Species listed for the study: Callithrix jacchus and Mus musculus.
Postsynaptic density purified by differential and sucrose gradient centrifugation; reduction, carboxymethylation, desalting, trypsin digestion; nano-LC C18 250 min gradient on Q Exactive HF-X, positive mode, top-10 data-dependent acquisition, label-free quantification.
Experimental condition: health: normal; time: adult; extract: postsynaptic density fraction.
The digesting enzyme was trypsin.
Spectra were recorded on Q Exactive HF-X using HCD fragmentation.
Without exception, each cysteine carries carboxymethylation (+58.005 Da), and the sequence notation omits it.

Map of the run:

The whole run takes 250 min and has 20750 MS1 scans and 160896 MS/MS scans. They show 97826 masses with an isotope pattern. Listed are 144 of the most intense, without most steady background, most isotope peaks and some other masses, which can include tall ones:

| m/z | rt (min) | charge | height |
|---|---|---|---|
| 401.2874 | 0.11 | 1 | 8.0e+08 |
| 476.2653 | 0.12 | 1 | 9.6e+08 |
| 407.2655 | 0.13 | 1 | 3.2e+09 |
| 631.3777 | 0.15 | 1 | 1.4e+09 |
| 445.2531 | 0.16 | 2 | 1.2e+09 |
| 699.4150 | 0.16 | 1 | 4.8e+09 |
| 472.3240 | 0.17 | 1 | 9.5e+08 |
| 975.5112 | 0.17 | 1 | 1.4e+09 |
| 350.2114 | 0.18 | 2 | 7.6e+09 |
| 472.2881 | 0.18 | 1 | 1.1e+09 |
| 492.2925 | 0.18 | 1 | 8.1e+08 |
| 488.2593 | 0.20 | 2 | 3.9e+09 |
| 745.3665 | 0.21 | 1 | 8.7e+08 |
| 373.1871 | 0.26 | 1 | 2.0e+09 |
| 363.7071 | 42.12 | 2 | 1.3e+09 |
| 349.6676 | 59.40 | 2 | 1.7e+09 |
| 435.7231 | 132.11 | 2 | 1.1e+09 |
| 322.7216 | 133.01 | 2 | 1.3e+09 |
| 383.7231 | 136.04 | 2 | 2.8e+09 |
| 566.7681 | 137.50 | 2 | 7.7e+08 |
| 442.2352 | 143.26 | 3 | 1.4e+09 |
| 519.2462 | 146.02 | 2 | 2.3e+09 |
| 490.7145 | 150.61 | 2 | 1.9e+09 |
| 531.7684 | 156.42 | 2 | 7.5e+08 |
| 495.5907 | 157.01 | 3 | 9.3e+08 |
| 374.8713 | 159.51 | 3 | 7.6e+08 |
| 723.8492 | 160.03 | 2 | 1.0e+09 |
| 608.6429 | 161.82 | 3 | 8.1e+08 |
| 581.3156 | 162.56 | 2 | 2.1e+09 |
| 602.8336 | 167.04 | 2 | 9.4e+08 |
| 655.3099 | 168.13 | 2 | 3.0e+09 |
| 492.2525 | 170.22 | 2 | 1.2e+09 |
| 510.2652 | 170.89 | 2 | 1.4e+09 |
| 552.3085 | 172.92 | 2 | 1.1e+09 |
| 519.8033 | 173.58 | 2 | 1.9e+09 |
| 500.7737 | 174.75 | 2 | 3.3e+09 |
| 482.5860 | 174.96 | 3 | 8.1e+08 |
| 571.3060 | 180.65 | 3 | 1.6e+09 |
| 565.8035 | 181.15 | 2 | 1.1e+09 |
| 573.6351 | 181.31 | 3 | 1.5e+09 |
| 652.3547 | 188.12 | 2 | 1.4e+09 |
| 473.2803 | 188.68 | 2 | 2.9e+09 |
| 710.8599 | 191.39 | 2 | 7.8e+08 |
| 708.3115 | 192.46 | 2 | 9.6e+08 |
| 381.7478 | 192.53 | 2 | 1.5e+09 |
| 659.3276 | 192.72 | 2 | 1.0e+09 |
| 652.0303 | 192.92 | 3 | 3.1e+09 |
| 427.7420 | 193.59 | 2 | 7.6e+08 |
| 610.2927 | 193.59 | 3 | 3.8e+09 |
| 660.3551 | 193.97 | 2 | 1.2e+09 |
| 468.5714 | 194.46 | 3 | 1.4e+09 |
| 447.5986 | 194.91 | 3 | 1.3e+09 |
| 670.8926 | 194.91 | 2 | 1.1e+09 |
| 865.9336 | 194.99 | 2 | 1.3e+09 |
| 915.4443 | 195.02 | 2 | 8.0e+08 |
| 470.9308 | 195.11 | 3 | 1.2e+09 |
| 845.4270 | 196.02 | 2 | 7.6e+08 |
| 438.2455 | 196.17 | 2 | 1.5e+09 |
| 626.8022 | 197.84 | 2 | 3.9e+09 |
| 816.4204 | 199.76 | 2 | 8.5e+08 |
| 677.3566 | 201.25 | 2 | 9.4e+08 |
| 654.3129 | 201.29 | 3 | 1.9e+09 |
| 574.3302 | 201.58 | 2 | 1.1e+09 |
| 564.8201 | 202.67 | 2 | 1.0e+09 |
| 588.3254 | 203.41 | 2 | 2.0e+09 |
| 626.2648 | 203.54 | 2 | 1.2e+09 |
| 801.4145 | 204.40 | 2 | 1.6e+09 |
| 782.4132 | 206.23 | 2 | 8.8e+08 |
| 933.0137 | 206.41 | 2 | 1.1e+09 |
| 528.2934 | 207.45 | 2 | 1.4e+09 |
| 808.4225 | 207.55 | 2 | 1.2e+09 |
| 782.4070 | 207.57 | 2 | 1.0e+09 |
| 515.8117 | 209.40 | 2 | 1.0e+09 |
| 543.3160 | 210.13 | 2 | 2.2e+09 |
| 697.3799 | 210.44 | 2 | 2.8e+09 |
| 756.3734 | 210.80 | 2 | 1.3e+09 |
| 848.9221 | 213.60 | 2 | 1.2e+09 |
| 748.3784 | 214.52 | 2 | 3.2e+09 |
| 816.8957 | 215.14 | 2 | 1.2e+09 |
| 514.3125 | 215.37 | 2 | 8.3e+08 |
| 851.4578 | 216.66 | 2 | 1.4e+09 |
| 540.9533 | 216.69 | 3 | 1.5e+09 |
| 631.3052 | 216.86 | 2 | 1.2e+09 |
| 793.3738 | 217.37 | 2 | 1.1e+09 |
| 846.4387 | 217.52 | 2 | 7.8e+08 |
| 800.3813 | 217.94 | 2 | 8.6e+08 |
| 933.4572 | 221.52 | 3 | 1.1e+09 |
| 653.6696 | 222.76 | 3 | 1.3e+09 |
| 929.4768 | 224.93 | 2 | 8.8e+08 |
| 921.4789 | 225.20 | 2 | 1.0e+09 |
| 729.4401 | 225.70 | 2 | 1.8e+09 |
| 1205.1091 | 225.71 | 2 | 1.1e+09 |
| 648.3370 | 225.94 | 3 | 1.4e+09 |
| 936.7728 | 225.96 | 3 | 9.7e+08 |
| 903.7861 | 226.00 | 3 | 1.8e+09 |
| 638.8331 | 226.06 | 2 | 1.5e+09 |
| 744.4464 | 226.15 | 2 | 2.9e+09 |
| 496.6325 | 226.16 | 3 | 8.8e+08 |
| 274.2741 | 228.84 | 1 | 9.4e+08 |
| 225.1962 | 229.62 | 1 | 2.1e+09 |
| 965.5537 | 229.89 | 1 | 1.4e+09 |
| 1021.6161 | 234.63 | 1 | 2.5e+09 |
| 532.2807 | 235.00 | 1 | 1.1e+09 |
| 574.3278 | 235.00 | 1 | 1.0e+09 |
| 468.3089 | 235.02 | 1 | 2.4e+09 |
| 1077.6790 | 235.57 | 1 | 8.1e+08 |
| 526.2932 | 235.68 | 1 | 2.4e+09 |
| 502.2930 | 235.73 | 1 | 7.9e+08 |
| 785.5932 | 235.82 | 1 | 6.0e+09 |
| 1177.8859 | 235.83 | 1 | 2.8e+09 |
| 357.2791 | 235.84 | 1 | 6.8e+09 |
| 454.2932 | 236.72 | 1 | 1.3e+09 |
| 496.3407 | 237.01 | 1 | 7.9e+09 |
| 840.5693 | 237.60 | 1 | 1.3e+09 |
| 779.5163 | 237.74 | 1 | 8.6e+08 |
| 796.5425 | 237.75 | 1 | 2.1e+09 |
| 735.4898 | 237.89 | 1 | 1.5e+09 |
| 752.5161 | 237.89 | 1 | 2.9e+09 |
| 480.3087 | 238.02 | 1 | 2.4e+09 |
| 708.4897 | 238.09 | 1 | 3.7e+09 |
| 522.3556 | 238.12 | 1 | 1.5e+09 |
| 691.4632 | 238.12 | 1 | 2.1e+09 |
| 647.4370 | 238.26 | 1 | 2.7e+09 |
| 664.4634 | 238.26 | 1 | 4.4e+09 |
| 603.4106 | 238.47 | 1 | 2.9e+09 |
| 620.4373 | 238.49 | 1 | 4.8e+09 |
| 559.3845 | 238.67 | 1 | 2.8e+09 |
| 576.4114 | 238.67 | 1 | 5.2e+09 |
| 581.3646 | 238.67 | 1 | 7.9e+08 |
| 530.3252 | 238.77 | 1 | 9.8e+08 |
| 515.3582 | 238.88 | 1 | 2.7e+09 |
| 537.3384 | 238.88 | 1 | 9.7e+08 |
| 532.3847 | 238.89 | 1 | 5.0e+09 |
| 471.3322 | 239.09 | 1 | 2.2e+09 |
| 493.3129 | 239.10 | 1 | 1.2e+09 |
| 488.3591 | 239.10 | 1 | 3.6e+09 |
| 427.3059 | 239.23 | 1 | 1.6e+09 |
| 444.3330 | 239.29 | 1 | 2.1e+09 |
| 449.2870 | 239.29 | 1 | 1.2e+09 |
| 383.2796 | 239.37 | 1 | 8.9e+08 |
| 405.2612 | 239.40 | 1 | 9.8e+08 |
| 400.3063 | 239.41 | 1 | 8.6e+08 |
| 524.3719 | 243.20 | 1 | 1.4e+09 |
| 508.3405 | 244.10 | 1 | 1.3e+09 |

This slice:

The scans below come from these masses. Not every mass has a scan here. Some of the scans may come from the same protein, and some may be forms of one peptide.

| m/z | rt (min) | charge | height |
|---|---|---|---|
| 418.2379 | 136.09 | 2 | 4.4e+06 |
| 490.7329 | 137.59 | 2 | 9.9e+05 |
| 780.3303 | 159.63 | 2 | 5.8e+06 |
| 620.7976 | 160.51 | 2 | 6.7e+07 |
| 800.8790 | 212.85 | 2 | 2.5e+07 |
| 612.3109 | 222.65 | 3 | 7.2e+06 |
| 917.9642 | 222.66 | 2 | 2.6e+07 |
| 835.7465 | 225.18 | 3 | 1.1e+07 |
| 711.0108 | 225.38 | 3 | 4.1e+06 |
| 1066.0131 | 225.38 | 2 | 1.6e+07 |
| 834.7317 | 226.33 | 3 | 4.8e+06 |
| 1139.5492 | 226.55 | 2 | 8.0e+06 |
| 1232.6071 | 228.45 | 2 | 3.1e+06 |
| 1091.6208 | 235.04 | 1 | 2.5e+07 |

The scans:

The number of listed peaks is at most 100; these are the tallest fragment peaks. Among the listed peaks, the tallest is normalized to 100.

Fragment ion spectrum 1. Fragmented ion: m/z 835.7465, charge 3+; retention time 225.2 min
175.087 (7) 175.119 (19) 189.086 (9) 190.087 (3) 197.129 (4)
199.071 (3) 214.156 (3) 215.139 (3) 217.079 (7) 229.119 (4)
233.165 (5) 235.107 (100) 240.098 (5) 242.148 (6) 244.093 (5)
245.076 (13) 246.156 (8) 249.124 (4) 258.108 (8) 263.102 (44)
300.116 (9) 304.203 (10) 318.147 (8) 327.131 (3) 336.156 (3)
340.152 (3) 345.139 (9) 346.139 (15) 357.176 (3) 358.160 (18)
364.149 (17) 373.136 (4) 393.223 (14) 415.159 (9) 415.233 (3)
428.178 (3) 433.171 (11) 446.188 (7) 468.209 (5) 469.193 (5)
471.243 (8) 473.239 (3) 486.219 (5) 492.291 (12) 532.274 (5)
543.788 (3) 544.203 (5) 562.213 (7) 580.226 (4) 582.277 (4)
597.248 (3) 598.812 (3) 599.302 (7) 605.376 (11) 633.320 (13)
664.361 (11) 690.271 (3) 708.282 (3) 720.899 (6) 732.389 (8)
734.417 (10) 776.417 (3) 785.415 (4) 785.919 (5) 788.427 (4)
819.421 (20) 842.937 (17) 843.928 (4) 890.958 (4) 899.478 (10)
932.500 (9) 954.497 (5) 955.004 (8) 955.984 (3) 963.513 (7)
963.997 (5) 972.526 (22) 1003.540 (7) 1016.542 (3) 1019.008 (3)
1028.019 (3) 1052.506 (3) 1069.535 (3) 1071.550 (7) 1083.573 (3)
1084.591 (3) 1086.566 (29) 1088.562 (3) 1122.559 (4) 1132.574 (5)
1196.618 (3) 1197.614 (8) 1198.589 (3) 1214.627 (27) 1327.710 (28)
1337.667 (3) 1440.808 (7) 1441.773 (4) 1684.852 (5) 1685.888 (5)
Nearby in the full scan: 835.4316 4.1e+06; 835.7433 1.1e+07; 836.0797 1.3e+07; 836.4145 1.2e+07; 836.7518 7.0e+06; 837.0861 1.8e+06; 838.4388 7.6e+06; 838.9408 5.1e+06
Proposed sequence: DFTSEQIDEILQNHTEIVFAR (0.99)
Peak labels: 175.119 (y1) | 246.156 (y2) | 393.223 (y3) | 492.291 (y4) | 605.376 (y5) | 734.417 (y6) | 972.526 (y8) | 1086.566 (y9) | 543.788 (y9++) | 1214.627 (y10) | 1327.710 (y11) | 664.361 (y11++) | 1440.808 (y12) | 720.899 (y12++) | 785.415 (y13++) | 1684.852 (y14) | 842.937 (y14++) | 899.478 (y15++) | 963.513 (y16++) | 1028.019 (y17++) | 1071.550 (y18++) | 263.102 (b2) | 364.149 (b3) | 580.226 (b5) | 708.282 (b6) | 1069.535 (y9-NH3) | 1196.618 (y10-H2O) | 1197.614 (y10-NH3) | 598.812 (y10-H2O++) | 599.302 (y10-NH3++) | 776.417 (y13-H2O++) | 890.958 (y15-NH3++) | 955.004 (y16-NH3++) | 346.139 (b3-H2O) | 433.171 (b4-H2O) | 562.213 (b5-H2O) | 690.271 (b6-H2O) | 235.107 (a2) | 336.156 (a3) | 189.086 (internal TS) | 214.156 (internal QI-CO) | 229.119 (internal ID) | 240.098 (internal EQ-H2O) | 242.148 (internal QI) | 245.076 (internal DE) | 249.124 (internal FT) | 258.108 (internal EQ) | 327.131 (internal SEQ-H2O) | 340.152 (internal IDE-H2O) | 345.139 (internal SEQ) | 357.176 (internal QID) | 358.160 (internal IDE) | 446.188 (internal TSEQ) | 471.243 (internal IDEI) | 486.219 (internal EQID) | 785.919 (y13++ iso1)

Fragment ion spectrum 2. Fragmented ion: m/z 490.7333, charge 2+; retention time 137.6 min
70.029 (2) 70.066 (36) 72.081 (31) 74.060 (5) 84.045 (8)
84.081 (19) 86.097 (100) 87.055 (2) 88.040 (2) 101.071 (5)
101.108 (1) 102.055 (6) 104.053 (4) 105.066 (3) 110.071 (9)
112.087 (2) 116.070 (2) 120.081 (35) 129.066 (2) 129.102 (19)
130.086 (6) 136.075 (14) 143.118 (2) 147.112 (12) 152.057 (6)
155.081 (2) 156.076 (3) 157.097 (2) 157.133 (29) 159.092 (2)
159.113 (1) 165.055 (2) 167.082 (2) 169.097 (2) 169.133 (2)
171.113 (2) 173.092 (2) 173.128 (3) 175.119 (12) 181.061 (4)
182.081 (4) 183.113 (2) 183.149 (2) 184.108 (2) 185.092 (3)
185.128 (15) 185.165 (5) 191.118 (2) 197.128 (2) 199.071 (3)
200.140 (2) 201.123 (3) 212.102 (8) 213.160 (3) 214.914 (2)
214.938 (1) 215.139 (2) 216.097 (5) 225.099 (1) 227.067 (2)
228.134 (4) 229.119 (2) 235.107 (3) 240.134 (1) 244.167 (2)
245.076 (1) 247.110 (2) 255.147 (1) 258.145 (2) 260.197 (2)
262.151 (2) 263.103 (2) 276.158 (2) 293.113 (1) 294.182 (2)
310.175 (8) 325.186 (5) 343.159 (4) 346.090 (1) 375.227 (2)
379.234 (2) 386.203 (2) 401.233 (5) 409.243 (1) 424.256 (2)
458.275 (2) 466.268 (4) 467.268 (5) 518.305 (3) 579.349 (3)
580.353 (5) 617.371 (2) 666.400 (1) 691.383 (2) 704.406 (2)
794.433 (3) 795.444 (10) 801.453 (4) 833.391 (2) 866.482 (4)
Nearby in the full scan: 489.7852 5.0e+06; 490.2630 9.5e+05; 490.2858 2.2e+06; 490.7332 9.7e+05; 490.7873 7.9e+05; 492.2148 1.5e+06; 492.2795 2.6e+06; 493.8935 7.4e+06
Proposed sequence: FDDDIVEK (0.60)
Peak labels: 147.112 (y1) | 276.158 (y2) | 375.227 (y3) | 833.391 (y7) | 263.103 (b2) | 129.102 (y1-H2O) | 130.086 (y1-NH3) | 258.145 (y2-H2O) | 235.107 (a2) | 346.090 (internal DDD) | 72.081 (immonium V) | 84.045 (immonium E-H2O) | 84.081 (immonium K-NH3) | 86.097 (immonium L/I) | 88.040 (immonium D) | 101.108 (immonium K) | 102.055 (immonium E) | 120.081 (immonium F)

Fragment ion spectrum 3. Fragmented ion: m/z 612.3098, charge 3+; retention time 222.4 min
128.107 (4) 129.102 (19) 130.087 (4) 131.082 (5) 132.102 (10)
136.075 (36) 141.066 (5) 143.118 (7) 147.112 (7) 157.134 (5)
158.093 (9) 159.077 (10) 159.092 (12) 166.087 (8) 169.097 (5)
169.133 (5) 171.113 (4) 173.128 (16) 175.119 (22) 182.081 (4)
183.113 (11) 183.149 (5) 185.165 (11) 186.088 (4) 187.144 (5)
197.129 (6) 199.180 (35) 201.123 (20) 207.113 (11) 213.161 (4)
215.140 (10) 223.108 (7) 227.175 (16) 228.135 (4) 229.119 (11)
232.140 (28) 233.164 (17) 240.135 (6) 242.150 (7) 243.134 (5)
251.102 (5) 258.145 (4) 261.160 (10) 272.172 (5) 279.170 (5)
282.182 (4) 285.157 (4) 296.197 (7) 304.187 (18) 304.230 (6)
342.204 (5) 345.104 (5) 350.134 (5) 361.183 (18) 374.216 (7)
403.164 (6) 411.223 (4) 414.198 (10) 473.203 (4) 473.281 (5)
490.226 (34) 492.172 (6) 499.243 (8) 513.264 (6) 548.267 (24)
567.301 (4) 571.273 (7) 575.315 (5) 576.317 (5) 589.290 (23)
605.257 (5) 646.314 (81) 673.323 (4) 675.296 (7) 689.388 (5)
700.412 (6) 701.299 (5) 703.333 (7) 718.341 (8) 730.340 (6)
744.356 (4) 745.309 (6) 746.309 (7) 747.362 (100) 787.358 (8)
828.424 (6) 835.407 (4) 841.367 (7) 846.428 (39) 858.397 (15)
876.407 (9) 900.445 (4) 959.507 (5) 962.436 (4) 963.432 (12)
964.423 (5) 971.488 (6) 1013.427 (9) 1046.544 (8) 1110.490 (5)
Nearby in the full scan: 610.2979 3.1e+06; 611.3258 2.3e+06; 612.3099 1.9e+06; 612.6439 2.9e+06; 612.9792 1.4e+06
Proposed sequence: LLDDNFASIVTGVEEGR (0.99)
Peak labels: 175.119 (y1) | 232.140 (y2) | 361.183 (y3) | 490.226 (y4) | 589.290 (y5) | 646.314 (y6) | 747.362 (y7) | 846.428 (y8) | 959.507 (y9) | 1046.544 (y10) | 227.175 (b2) | 342.204 (b3) | 571.273 (b5) | 718.341 (b6) | 876.407 (b8) | 158.093 (y1-NH3) | 473.203 (y4-NH3) | 730.340 (y7-NH3) | 828.424 (y8-H2O) | 858.397 (b8-H2O) | 971.488 (b9-H2O) | 199.180 (a2) | 131.082 (internal AS-CO) | 141.066 (internal AS-H2O) | 159.077 (internal AS) | 173.128 (internal SI-CO) | 183.113 (internal SI-H2O) | 185.165 (internal IV-CO) | 201.123 (internal SI) | 213.161 (internal IV) | 229.119 (internal LD) | 240.135 (internal VTG-H2O) | 258.145 (internal VTG) | 345.104 (internal DDN) | 492.172 (internal DDNF)

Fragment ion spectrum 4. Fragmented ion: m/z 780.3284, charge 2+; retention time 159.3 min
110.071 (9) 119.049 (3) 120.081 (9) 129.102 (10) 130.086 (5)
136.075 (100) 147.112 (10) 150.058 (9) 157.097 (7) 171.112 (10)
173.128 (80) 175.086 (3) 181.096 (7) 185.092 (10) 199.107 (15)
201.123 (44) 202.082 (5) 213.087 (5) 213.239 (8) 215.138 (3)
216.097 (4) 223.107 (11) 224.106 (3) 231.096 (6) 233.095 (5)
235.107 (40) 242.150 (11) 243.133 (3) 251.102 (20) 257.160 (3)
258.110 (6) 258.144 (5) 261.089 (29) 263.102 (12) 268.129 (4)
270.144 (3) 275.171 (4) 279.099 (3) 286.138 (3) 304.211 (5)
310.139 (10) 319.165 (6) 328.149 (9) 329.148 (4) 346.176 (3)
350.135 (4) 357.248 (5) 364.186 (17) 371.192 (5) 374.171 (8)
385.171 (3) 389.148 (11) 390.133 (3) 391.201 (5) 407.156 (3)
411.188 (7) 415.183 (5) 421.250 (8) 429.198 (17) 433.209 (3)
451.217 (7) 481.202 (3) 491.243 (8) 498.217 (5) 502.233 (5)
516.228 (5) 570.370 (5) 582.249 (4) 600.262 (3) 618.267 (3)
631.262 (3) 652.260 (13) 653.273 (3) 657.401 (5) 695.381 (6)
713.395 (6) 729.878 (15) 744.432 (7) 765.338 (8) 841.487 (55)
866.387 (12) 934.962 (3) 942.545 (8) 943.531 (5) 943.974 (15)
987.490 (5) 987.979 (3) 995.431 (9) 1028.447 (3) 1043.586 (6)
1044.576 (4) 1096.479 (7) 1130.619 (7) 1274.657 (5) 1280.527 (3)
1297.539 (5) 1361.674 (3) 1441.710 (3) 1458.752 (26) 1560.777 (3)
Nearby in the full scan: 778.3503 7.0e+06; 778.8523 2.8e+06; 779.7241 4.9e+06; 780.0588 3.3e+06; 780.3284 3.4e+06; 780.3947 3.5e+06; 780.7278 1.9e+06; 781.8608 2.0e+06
Proposed sequence: DFSNTETLCSEQK (0.99)
Peak labels: 147.112 (y1) | 275.171 (y2) | 491.243 (y4) | 652.260 (y5) | 765.338 (y6) | 866.387 (y7) | 995.431 (y8) | 498.217 (y8++) | 1096.479 (y9) | 1297.539 (y11) | 263.102 (b2) | 350.135 (b3) | 129.102 (y1-H2O) | 130.086 (y1-NH3) | 257.160 (y2-H2O) | 258.144 (y2-NH3) | 374.171 (y6-H2O++) | 1280.527 (y11-NH3) | 235.107 (a2) | 120.081 (immonium F)

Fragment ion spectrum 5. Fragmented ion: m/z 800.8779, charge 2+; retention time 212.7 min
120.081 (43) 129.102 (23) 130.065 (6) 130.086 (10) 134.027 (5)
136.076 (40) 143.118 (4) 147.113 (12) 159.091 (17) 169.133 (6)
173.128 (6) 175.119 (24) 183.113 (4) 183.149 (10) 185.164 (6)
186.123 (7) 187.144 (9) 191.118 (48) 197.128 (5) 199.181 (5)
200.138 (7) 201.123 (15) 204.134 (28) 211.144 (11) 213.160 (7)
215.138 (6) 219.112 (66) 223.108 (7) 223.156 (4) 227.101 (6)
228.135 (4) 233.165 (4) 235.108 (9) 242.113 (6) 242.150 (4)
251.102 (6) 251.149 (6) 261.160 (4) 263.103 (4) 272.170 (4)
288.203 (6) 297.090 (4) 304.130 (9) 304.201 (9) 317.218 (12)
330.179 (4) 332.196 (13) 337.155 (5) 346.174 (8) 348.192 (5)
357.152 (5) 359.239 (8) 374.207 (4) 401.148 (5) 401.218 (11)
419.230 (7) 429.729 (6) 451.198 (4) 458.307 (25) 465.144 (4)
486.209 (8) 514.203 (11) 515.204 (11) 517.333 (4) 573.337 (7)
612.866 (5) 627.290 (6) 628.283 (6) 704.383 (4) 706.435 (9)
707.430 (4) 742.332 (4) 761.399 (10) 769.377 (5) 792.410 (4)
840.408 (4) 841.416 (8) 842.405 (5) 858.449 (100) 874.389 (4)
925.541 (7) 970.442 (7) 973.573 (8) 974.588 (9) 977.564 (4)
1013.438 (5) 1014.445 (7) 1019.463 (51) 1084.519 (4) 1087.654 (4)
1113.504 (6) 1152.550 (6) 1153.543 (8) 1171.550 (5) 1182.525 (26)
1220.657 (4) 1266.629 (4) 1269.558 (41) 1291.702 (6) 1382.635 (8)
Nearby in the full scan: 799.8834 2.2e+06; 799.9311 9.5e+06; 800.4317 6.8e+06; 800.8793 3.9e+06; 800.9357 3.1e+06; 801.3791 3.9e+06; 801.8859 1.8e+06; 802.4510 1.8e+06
Proposed sequence: AFLSYCPGMDVALR (0.99)
Peak labels: 175.119 (y1) | 288.203 (y2) | 359.239 (y3) | 458.307 (y4) | 573.337 (y5) | 704.383 (y6) | 761.399 (y7) | 858.449 (y8) | 429.729 (y8++) | 1019.463 (y9) | 1182.525 (y10) | 1269.558 (y11) | 1382.635 (y12) | 219.112 (b2) | 332.196 (b3) | 419.230 (b4) | 841.416 (y8-NH3) | 401.218 (b4-H2O) | 191.118 (a2) | 304.201 (a3) | 173.128 (internal LS-CO) | 183.113 (internal LS-H2O) | 201.123 (internal LS) | 223.108 (internal SY-CO) | 233.165 (internal FL-CO) | 251.102 (internal SY) | 261.160 (internal FL) | 330.179 (internal FLS-H2O) | 348.192 (internal FLS) | 401.148 (internal PGMD) | 120.081 (immonium F) | 136.076 (immonium Y)

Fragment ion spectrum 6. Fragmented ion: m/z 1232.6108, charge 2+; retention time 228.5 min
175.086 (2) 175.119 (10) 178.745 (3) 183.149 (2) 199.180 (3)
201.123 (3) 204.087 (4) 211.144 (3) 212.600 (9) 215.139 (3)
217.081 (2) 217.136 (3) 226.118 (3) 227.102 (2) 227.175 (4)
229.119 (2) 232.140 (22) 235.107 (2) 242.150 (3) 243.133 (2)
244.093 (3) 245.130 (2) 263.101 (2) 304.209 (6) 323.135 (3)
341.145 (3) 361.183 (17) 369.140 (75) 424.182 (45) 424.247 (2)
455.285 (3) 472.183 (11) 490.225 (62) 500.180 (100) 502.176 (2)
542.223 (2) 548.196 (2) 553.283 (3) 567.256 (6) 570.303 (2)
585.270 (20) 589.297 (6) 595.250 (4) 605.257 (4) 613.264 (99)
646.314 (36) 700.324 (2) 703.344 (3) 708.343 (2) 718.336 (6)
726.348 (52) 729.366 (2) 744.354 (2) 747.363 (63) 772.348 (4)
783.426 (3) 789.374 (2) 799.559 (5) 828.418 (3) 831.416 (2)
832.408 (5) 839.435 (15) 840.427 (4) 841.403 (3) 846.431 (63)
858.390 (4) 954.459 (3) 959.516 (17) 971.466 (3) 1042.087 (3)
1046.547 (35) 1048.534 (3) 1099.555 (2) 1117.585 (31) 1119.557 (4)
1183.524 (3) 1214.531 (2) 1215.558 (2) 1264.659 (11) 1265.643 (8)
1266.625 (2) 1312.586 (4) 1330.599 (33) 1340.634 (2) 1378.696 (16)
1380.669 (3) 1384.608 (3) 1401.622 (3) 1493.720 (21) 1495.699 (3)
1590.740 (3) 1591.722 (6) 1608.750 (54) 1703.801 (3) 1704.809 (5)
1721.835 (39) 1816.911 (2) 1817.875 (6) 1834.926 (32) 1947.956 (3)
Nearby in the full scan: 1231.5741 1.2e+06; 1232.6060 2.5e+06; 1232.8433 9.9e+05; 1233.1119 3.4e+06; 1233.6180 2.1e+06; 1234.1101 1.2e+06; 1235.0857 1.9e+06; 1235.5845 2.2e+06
Relative to scan 3, the neutral mass is about 629.30 Da heavier. The peaks in common include scan 3's y3, y4, y5, y6, y7, y8, y9 and y10.
Proposed sequence: QAADMILLDDNFASIVTGVEEGR (0.99)
Peak labels: 175.119 (y1) | 232.140 (y2) | 361.183 (y3) | 490.225 (y4) | 589.297 (y5) | 646.314 (y6) | 747.363 (y7) | 846.431 (y8) | 959.516 (y9) | 1046.547 (y10) | 1117.585 (y11) | 1264.659 (y12) | 1378.696 (y13) | 1493.720 (y14) | 1608.750 (y15) | 1721.835 (y16) | 1834.926 (y17) | 828.418 (y8-H2O) | 1590.740 (y15-H2O) | 1591.722 (y15-NH3) | 1704.809 (y16-NH3) | 1816.911 (y17-H2O) | 369.140 (b4-NH3) | 500.180 (b5-NH3) | 613.264 (b6-NH3) | 726.348 (b7-NH3) | 839.435 (b8-NH3) | 954.459 (b9-NH3) | 1183.524 (b11-NH3) | 1330.599 (b12-NH3) | 199.180 (internal IL-CO) | 201.123 (internal SI) | 217.136 (internal MI-CO) | 227.175 (internal IL) | 229.119 (internal LD) | 245.130 (internal MI) | 455.285 (internal ILLD)

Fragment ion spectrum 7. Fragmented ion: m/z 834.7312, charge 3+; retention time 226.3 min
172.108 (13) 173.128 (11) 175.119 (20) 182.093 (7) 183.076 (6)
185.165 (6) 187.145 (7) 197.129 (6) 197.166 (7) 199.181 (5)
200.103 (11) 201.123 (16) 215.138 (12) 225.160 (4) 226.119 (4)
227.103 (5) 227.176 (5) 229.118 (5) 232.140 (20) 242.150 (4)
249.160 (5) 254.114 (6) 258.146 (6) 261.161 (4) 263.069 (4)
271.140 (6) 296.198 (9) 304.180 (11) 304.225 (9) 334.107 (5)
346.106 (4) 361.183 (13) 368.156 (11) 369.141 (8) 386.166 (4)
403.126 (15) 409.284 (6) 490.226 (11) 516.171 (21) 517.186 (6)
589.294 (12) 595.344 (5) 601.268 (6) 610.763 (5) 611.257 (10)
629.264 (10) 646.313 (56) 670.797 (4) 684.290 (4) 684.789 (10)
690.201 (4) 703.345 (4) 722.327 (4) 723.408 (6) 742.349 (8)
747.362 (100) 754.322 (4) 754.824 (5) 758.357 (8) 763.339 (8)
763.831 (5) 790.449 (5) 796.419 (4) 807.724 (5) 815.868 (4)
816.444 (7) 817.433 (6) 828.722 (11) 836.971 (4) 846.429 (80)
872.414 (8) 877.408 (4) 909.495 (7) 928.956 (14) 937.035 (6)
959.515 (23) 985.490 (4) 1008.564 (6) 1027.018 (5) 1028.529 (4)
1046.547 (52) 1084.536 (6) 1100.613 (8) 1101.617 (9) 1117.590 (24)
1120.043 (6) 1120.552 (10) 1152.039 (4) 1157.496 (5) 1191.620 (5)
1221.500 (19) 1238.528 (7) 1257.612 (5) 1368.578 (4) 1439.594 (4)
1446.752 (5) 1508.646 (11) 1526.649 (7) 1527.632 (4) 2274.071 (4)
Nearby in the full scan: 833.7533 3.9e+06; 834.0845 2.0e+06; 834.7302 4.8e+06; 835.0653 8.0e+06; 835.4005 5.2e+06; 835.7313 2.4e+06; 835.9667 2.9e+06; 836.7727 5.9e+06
Relative to scan 6, this peptide measures about 37.96 Da heavier. Shared peaks include scan 6's y4, y5, y6, y7, y8, y9, y10 and y11.
Proposed sequence: QAADM[+15.9949]ILLDDNFASIVTGVEEGR with a sodium ion in place of a proton (+21.982 Da) (unlocalised) (0.90)
Peak labels: 175.119 (y1) | 232.140 (y2) | 361.183 (y3) | 490.226 (y4) | 589.294 (y5) | 646.313 (y6) | 747.362 (y7) | 846.429 (y8) | 959.515 (y9) | 1046.547 (y10) | 1117.590 (y11) | 815.868 (y15++) | 872.414 (y16++) | 928.956 (y17++) | 985.490 (y18++) | 1152.039 (y21++) | 200.103 (b2) | 271.140 (b3) | 386.166 (b4) | 1238.528 (b11) | 1028.529 (y10-H2O) | 1120.043 (y21-CH4SO++) | 182.093 (b2-H2O) | 183.076 (b2-NH3) | 254.114 (b3-NH3) | 368.156 (b4-H2O) | 369.141 (b4-NH3) | 516.171 (b5-NH3) | 629.264 (b6-NH3) | 742.349 (b7-NH3) | 1221.500 (b11-NH3) | 1368.578 (b12-NH3) | 1439.594 (b13-NH3) | 1526.649 (b14-NH3) | 172.108 (a2) | 828.722 (precursor-H2O+++) | 173.128 (internal SI-CO) | 199.181 (internal IL-CO) | 201.123 (internal SI) | 227.176 (internal IL) | 229.118 (internal VE) | 258.146 (internal VTG) | 263.069 (internal DM[+15.9949]) | 334.107 (internal ADM[+15.9949]) | 1120.552 (y21-CH4SO++ iso1)

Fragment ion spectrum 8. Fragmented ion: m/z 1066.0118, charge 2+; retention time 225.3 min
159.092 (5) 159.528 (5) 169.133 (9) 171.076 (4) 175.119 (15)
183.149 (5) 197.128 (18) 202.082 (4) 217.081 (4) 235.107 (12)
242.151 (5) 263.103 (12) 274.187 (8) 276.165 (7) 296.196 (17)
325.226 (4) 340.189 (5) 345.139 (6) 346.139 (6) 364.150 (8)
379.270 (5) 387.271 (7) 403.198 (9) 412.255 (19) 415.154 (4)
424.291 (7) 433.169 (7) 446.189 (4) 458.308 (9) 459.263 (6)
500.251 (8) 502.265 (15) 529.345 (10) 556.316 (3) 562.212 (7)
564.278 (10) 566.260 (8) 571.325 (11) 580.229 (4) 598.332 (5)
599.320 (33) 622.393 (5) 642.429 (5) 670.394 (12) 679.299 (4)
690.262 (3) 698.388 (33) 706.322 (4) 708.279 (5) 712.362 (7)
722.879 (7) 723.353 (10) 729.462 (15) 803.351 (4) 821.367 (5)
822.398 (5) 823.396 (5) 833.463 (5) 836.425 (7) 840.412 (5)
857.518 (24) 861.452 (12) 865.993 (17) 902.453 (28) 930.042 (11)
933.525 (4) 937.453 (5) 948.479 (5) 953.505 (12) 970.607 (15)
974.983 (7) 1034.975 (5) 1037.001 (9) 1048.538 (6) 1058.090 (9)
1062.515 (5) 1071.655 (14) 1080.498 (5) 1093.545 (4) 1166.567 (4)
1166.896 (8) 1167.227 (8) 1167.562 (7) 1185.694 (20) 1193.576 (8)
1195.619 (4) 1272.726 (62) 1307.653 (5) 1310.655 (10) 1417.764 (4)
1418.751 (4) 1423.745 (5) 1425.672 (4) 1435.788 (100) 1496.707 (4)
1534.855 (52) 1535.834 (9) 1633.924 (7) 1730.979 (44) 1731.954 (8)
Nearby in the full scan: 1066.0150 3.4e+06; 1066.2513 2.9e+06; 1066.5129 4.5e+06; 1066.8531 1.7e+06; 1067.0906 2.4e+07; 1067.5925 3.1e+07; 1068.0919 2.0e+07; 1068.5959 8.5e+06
Compared with scan 1, the neutral mass is about 374.21 Da lighter. The peaks in common include scan 1's b2, b3, b5 and b6. Shifted by that mass: scan 1's y9 to 712.362 (y6 here), y10 to 840.412 (y7 here), y11 to 953.505 (y8 here), y14 to 1310.655 (y11 here).
Proposed sequence: DFTSEQIDEILQNHTEIV (0.90)
Peak labels: 712.362 (y6) | 840.412 (y7) | 953.505 (y8) | 1195.619 (y10) | 1310.655 (y11) | 1423.745 (y12) | 263.103 (b2) | 364.150 (b3) | 580.229 (b5) | 708.279 (b6) | 821.367 (b7) | 823.396 (y7-NH3) | 346.139 (b3-H2O) | 433.169 (b4-H2O) | 562.212 (b5-H2O) | 803.351 (b7-H2O) | 235.107 (a2)

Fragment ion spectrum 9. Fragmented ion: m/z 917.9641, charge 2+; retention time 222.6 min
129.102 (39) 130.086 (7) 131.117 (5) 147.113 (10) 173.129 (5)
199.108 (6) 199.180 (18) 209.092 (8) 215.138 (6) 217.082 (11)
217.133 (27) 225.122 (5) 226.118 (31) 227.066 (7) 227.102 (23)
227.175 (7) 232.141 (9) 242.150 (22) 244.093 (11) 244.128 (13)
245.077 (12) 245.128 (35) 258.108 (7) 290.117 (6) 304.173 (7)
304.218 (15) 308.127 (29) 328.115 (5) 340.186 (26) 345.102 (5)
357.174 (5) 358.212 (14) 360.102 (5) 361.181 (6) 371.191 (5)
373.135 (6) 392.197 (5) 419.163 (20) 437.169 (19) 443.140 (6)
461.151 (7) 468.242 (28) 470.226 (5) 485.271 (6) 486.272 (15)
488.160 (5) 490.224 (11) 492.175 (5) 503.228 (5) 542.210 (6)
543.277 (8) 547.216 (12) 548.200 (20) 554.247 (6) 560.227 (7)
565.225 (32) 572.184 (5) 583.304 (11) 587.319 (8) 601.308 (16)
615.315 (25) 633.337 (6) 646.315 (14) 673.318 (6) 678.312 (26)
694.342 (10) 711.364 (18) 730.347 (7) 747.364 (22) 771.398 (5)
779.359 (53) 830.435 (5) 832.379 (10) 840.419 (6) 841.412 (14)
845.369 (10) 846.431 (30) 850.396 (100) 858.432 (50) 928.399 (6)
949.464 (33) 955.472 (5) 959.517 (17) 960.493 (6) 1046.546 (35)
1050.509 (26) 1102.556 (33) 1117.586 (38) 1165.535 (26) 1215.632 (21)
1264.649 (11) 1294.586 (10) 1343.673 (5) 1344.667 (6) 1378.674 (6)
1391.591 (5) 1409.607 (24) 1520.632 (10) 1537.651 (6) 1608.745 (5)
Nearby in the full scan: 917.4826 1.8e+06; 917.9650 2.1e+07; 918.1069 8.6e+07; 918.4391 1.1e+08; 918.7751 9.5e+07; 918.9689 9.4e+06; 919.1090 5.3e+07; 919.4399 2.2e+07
Same neutral mass as scan 3, in a different charge state and at about the same time. The peaks in common include that scan's y2, y3, y4, y6, y7, y8, y9 and y10.
Proposed sequence: LLDDNFASIVTGVEEGR (0.99)
Peak labels: 232.141 (y2) | 361.181 (y3) | 490.224 (y4) | 646.315 (y6) | 747.364 (y7) | 846.431 (y8) | 959.517 (y9) | 1046.546 (y10) | 1117.586 (y11) | 1264.649 (y12) | 1608.745 (y15) | 227.175 (b2) | 554.247 (b5-NH3) | 199.180 (a2)

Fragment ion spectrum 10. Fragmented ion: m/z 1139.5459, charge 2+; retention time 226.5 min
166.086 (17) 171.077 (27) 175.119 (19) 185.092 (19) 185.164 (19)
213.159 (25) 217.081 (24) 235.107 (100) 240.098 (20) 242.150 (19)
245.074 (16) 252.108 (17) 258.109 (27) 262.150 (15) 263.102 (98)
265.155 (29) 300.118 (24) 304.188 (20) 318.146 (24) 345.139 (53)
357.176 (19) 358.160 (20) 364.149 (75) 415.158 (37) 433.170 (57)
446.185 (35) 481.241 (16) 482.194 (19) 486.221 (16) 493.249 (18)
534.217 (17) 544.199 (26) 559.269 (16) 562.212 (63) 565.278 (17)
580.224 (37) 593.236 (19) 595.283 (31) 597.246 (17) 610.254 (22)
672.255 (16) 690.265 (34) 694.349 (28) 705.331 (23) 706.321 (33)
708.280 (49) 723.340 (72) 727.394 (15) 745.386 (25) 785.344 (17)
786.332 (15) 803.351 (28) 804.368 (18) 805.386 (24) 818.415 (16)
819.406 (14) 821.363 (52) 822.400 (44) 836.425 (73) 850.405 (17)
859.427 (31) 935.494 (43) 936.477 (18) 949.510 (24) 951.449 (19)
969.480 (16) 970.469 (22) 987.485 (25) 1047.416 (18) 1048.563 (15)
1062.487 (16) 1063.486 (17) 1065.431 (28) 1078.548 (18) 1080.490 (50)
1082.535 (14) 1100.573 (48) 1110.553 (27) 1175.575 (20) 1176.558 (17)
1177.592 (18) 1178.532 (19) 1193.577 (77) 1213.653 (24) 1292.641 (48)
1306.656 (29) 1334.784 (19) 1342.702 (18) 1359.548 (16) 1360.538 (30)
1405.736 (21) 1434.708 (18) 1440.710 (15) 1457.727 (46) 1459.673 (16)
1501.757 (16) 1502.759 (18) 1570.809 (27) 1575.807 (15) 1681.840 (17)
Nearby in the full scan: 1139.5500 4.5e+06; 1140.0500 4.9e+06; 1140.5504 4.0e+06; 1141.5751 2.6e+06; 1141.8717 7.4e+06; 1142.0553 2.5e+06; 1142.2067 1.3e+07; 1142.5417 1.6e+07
Against scan 8, this peptide measures about 147.07 Da heavier. Shared peaks include scan 8's b2, b3, b5, b6 and b7. Moved by the same mass: that scan's y6 to 859.427 (y7 here), y7 to 987.485 (y8 here), y8 to 1100.573 (y9 here), y10 to 1342.702 (y11 here), y11 to 1457.727 (y12 here).
Proposed sequence: DFTSEQIDEILQNHTEIVF (0.99)
Peak labels: 166.086 (y1) | 265.155 (y2) | 745.386 (y6) | 859.427 (y7) | 987.485 (y8) | 1100.573 (y9) | 1213.653 (y10) | 1342.702 (y11) | 1457.727 (y12) | 1570.809 (y13) | 263.102 (b2) | 364.149 (b3) | 580.224 (b5) | 708.280 (b6) | 821.363 (b7) | 1065.431 (b9) | 1178.532 (b10) | 969.480 (y8-H2O) | 970.469 (y8-NH3) | 1440.710 (y12-NH3) | 1681.840 (y14-NH3) | 433.170 (b4-H2O) | 562.212 (b5-H2O) | 690.265 (b6-H2O) | 803.351 (b7-H2O) | 1047.416 (b9-H2O) | 235.107 (a2) | 345.139 (internal SEQ) | 357.176 (internal QID) | 358.160 (internal IDE) | 446.185 (internal TSEQ) | 481.241 (internal HTEI) | 486.221 (internal EQID) | 493.249 (internal LQNH)

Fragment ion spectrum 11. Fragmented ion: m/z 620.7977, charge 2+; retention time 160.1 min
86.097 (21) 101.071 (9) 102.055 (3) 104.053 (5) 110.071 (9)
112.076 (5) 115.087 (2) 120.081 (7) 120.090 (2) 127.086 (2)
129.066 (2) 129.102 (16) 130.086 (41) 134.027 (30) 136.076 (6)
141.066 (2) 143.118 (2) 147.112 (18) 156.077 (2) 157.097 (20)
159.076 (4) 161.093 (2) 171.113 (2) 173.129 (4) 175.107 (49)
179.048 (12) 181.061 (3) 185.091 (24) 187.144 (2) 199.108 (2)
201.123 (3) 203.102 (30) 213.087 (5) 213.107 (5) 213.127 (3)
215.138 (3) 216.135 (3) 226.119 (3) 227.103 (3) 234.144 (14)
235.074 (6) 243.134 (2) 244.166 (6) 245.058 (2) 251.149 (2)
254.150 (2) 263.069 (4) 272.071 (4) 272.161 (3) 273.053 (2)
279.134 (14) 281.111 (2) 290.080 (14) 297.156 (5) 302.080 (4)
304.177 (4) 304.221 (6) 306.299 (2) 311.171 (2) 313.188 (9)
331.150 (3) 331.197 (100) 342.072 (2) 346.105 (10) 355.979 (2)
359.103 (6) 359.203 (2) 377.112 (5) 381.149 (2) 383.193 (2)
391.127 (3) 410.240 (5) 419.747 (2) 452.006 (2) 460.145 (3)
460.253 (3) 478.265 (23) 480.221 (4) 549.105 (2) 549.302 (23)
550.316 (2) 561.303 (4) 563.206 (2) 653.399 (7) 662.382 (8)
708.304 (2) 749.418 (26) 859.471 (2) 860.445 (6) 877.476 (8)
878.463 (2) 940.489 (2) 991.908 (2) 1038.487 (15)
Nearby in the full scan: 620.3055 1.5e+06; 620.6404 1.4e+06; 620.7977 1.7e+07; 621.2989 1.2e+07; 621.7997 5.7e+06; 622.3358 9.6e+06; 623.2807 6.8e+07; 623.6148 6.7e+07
Proposed sequence: none found

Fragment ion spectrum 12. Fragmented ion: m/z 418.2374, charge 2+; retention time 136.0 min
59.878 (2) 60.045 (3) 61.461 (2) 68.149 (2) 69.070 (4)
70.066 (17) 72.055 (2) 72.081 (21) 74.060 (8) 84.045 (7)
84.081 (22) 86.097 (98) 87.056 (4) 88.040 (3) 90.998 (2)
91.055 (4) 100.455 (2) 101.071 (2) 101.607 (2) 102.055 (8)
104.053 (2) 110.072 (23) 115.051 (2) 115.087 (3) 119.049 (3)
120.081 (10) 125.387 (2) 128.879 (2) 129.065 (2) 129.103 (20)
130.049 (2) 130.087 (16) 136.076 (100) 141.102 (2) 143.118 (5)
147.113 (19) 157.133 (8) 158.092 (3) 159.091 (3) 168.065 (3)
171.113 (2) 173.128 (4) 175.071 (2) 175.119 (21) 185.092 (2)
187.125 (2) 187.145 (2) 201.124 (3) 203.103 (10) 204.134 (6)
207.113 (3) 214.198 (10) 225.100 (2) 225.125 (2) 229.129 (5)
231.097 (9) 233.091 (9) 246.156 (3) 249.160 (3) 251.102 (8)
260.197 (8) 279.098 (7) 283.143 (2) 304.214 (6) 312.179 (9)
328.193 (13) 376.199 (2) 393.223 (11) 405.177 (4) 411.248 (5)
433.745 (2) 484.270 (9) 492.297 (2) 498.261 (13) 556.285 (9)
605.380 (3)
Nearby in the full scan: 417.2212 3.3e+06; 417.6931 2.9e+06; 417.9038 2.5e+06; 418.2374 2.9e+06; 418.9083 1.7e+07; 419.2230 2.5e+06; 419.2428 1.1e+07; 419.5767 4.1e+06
Relative to scan 1, this peptide measures about 1669.76 Da lighter. Shared peaks include that scan's y1, y2, y3, y4 and y5.
Proposed sequence: TEIVFAR (0.65)
Peak labels: 175.119 (y1) | 246.156 (y2) | 393.223 (y3) | 492.297 (y4) | 605.380 (y5) | 231.097 (b2) | 158.092 (y1-NH3) | 229.129 (y2-NH3) | 376.199 (y3-NH3) | 74.060 (a1) | 203.103 (a2) | 72.081 (immonium V) | 84.045 (immonium E-H2O) | 86.097 (immonium L/I) | 102.055 (immonium E) | 120.081 (immonium F)

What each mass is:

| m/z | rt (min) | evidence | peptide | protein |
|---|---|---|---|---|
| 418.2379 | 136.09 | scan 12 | TEIVFAR (uncertain) | Atp1a3 (or a close relative), if the peptide is right |
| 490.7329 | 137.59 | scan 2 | FDDDIVEK (uncertain) | Usp46 (or a close relative), if the peptide is right |
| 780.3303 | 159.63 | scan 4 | DFSNTETLCSEQK | Usp46 |
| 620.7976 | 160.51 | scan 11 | unknown | - |
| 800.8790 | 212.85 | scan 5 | AFLSYCPGMDVALR | Atp1a3 |
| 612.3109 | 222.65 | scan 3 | LLDDNFASIVTGVEEGR | Atp1a3 (or a close relative) |
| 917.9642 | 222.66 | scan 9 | LLDDNFASIVTGVEEGR | Atp1a3 (or a close relative) |
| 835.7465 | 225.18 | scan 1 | DFTSEQIDEILQNHTEIVFAR | Atp1a3 |
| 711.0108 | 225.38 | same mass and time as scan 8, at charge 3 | DFTSEQIDEILQNHTEIV | Atp1a3 |
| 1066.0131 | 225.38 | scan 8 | DFTSEQIDEILQNHTEIV | Atp1a3 |
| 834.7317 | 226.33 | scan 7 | QAADM[+15.9949]ILLDDNFASIVTGVEEGR, carrying a sodium ion in place of a proton (+21.982 Da) at an undetermined site | Atp1a3 (or a close relative) |
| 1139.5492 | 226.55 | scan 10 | DFTSEQIDEILQNHTEIVF | Atp1a3 |
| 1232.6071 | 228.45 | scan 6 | QAADMILLDDNFASIVTGVEEGR | Atp1a3 (or a close relative) |
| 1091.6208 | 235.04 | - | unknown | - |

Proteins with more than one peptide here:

- Scans 1, 3, 5, 6, 7, 8, 9 and 10: 6 peptides of Sodium/potassium-transporting ATPase subunit alpha-3 (Atp1a3, Q6PIC6, Mus musculus). These scans cover residues 662-682, 734-756 and 956-969 of its 1013 residues. 2 of the peptides could also come from a close relative. Scan 12 may belong here too.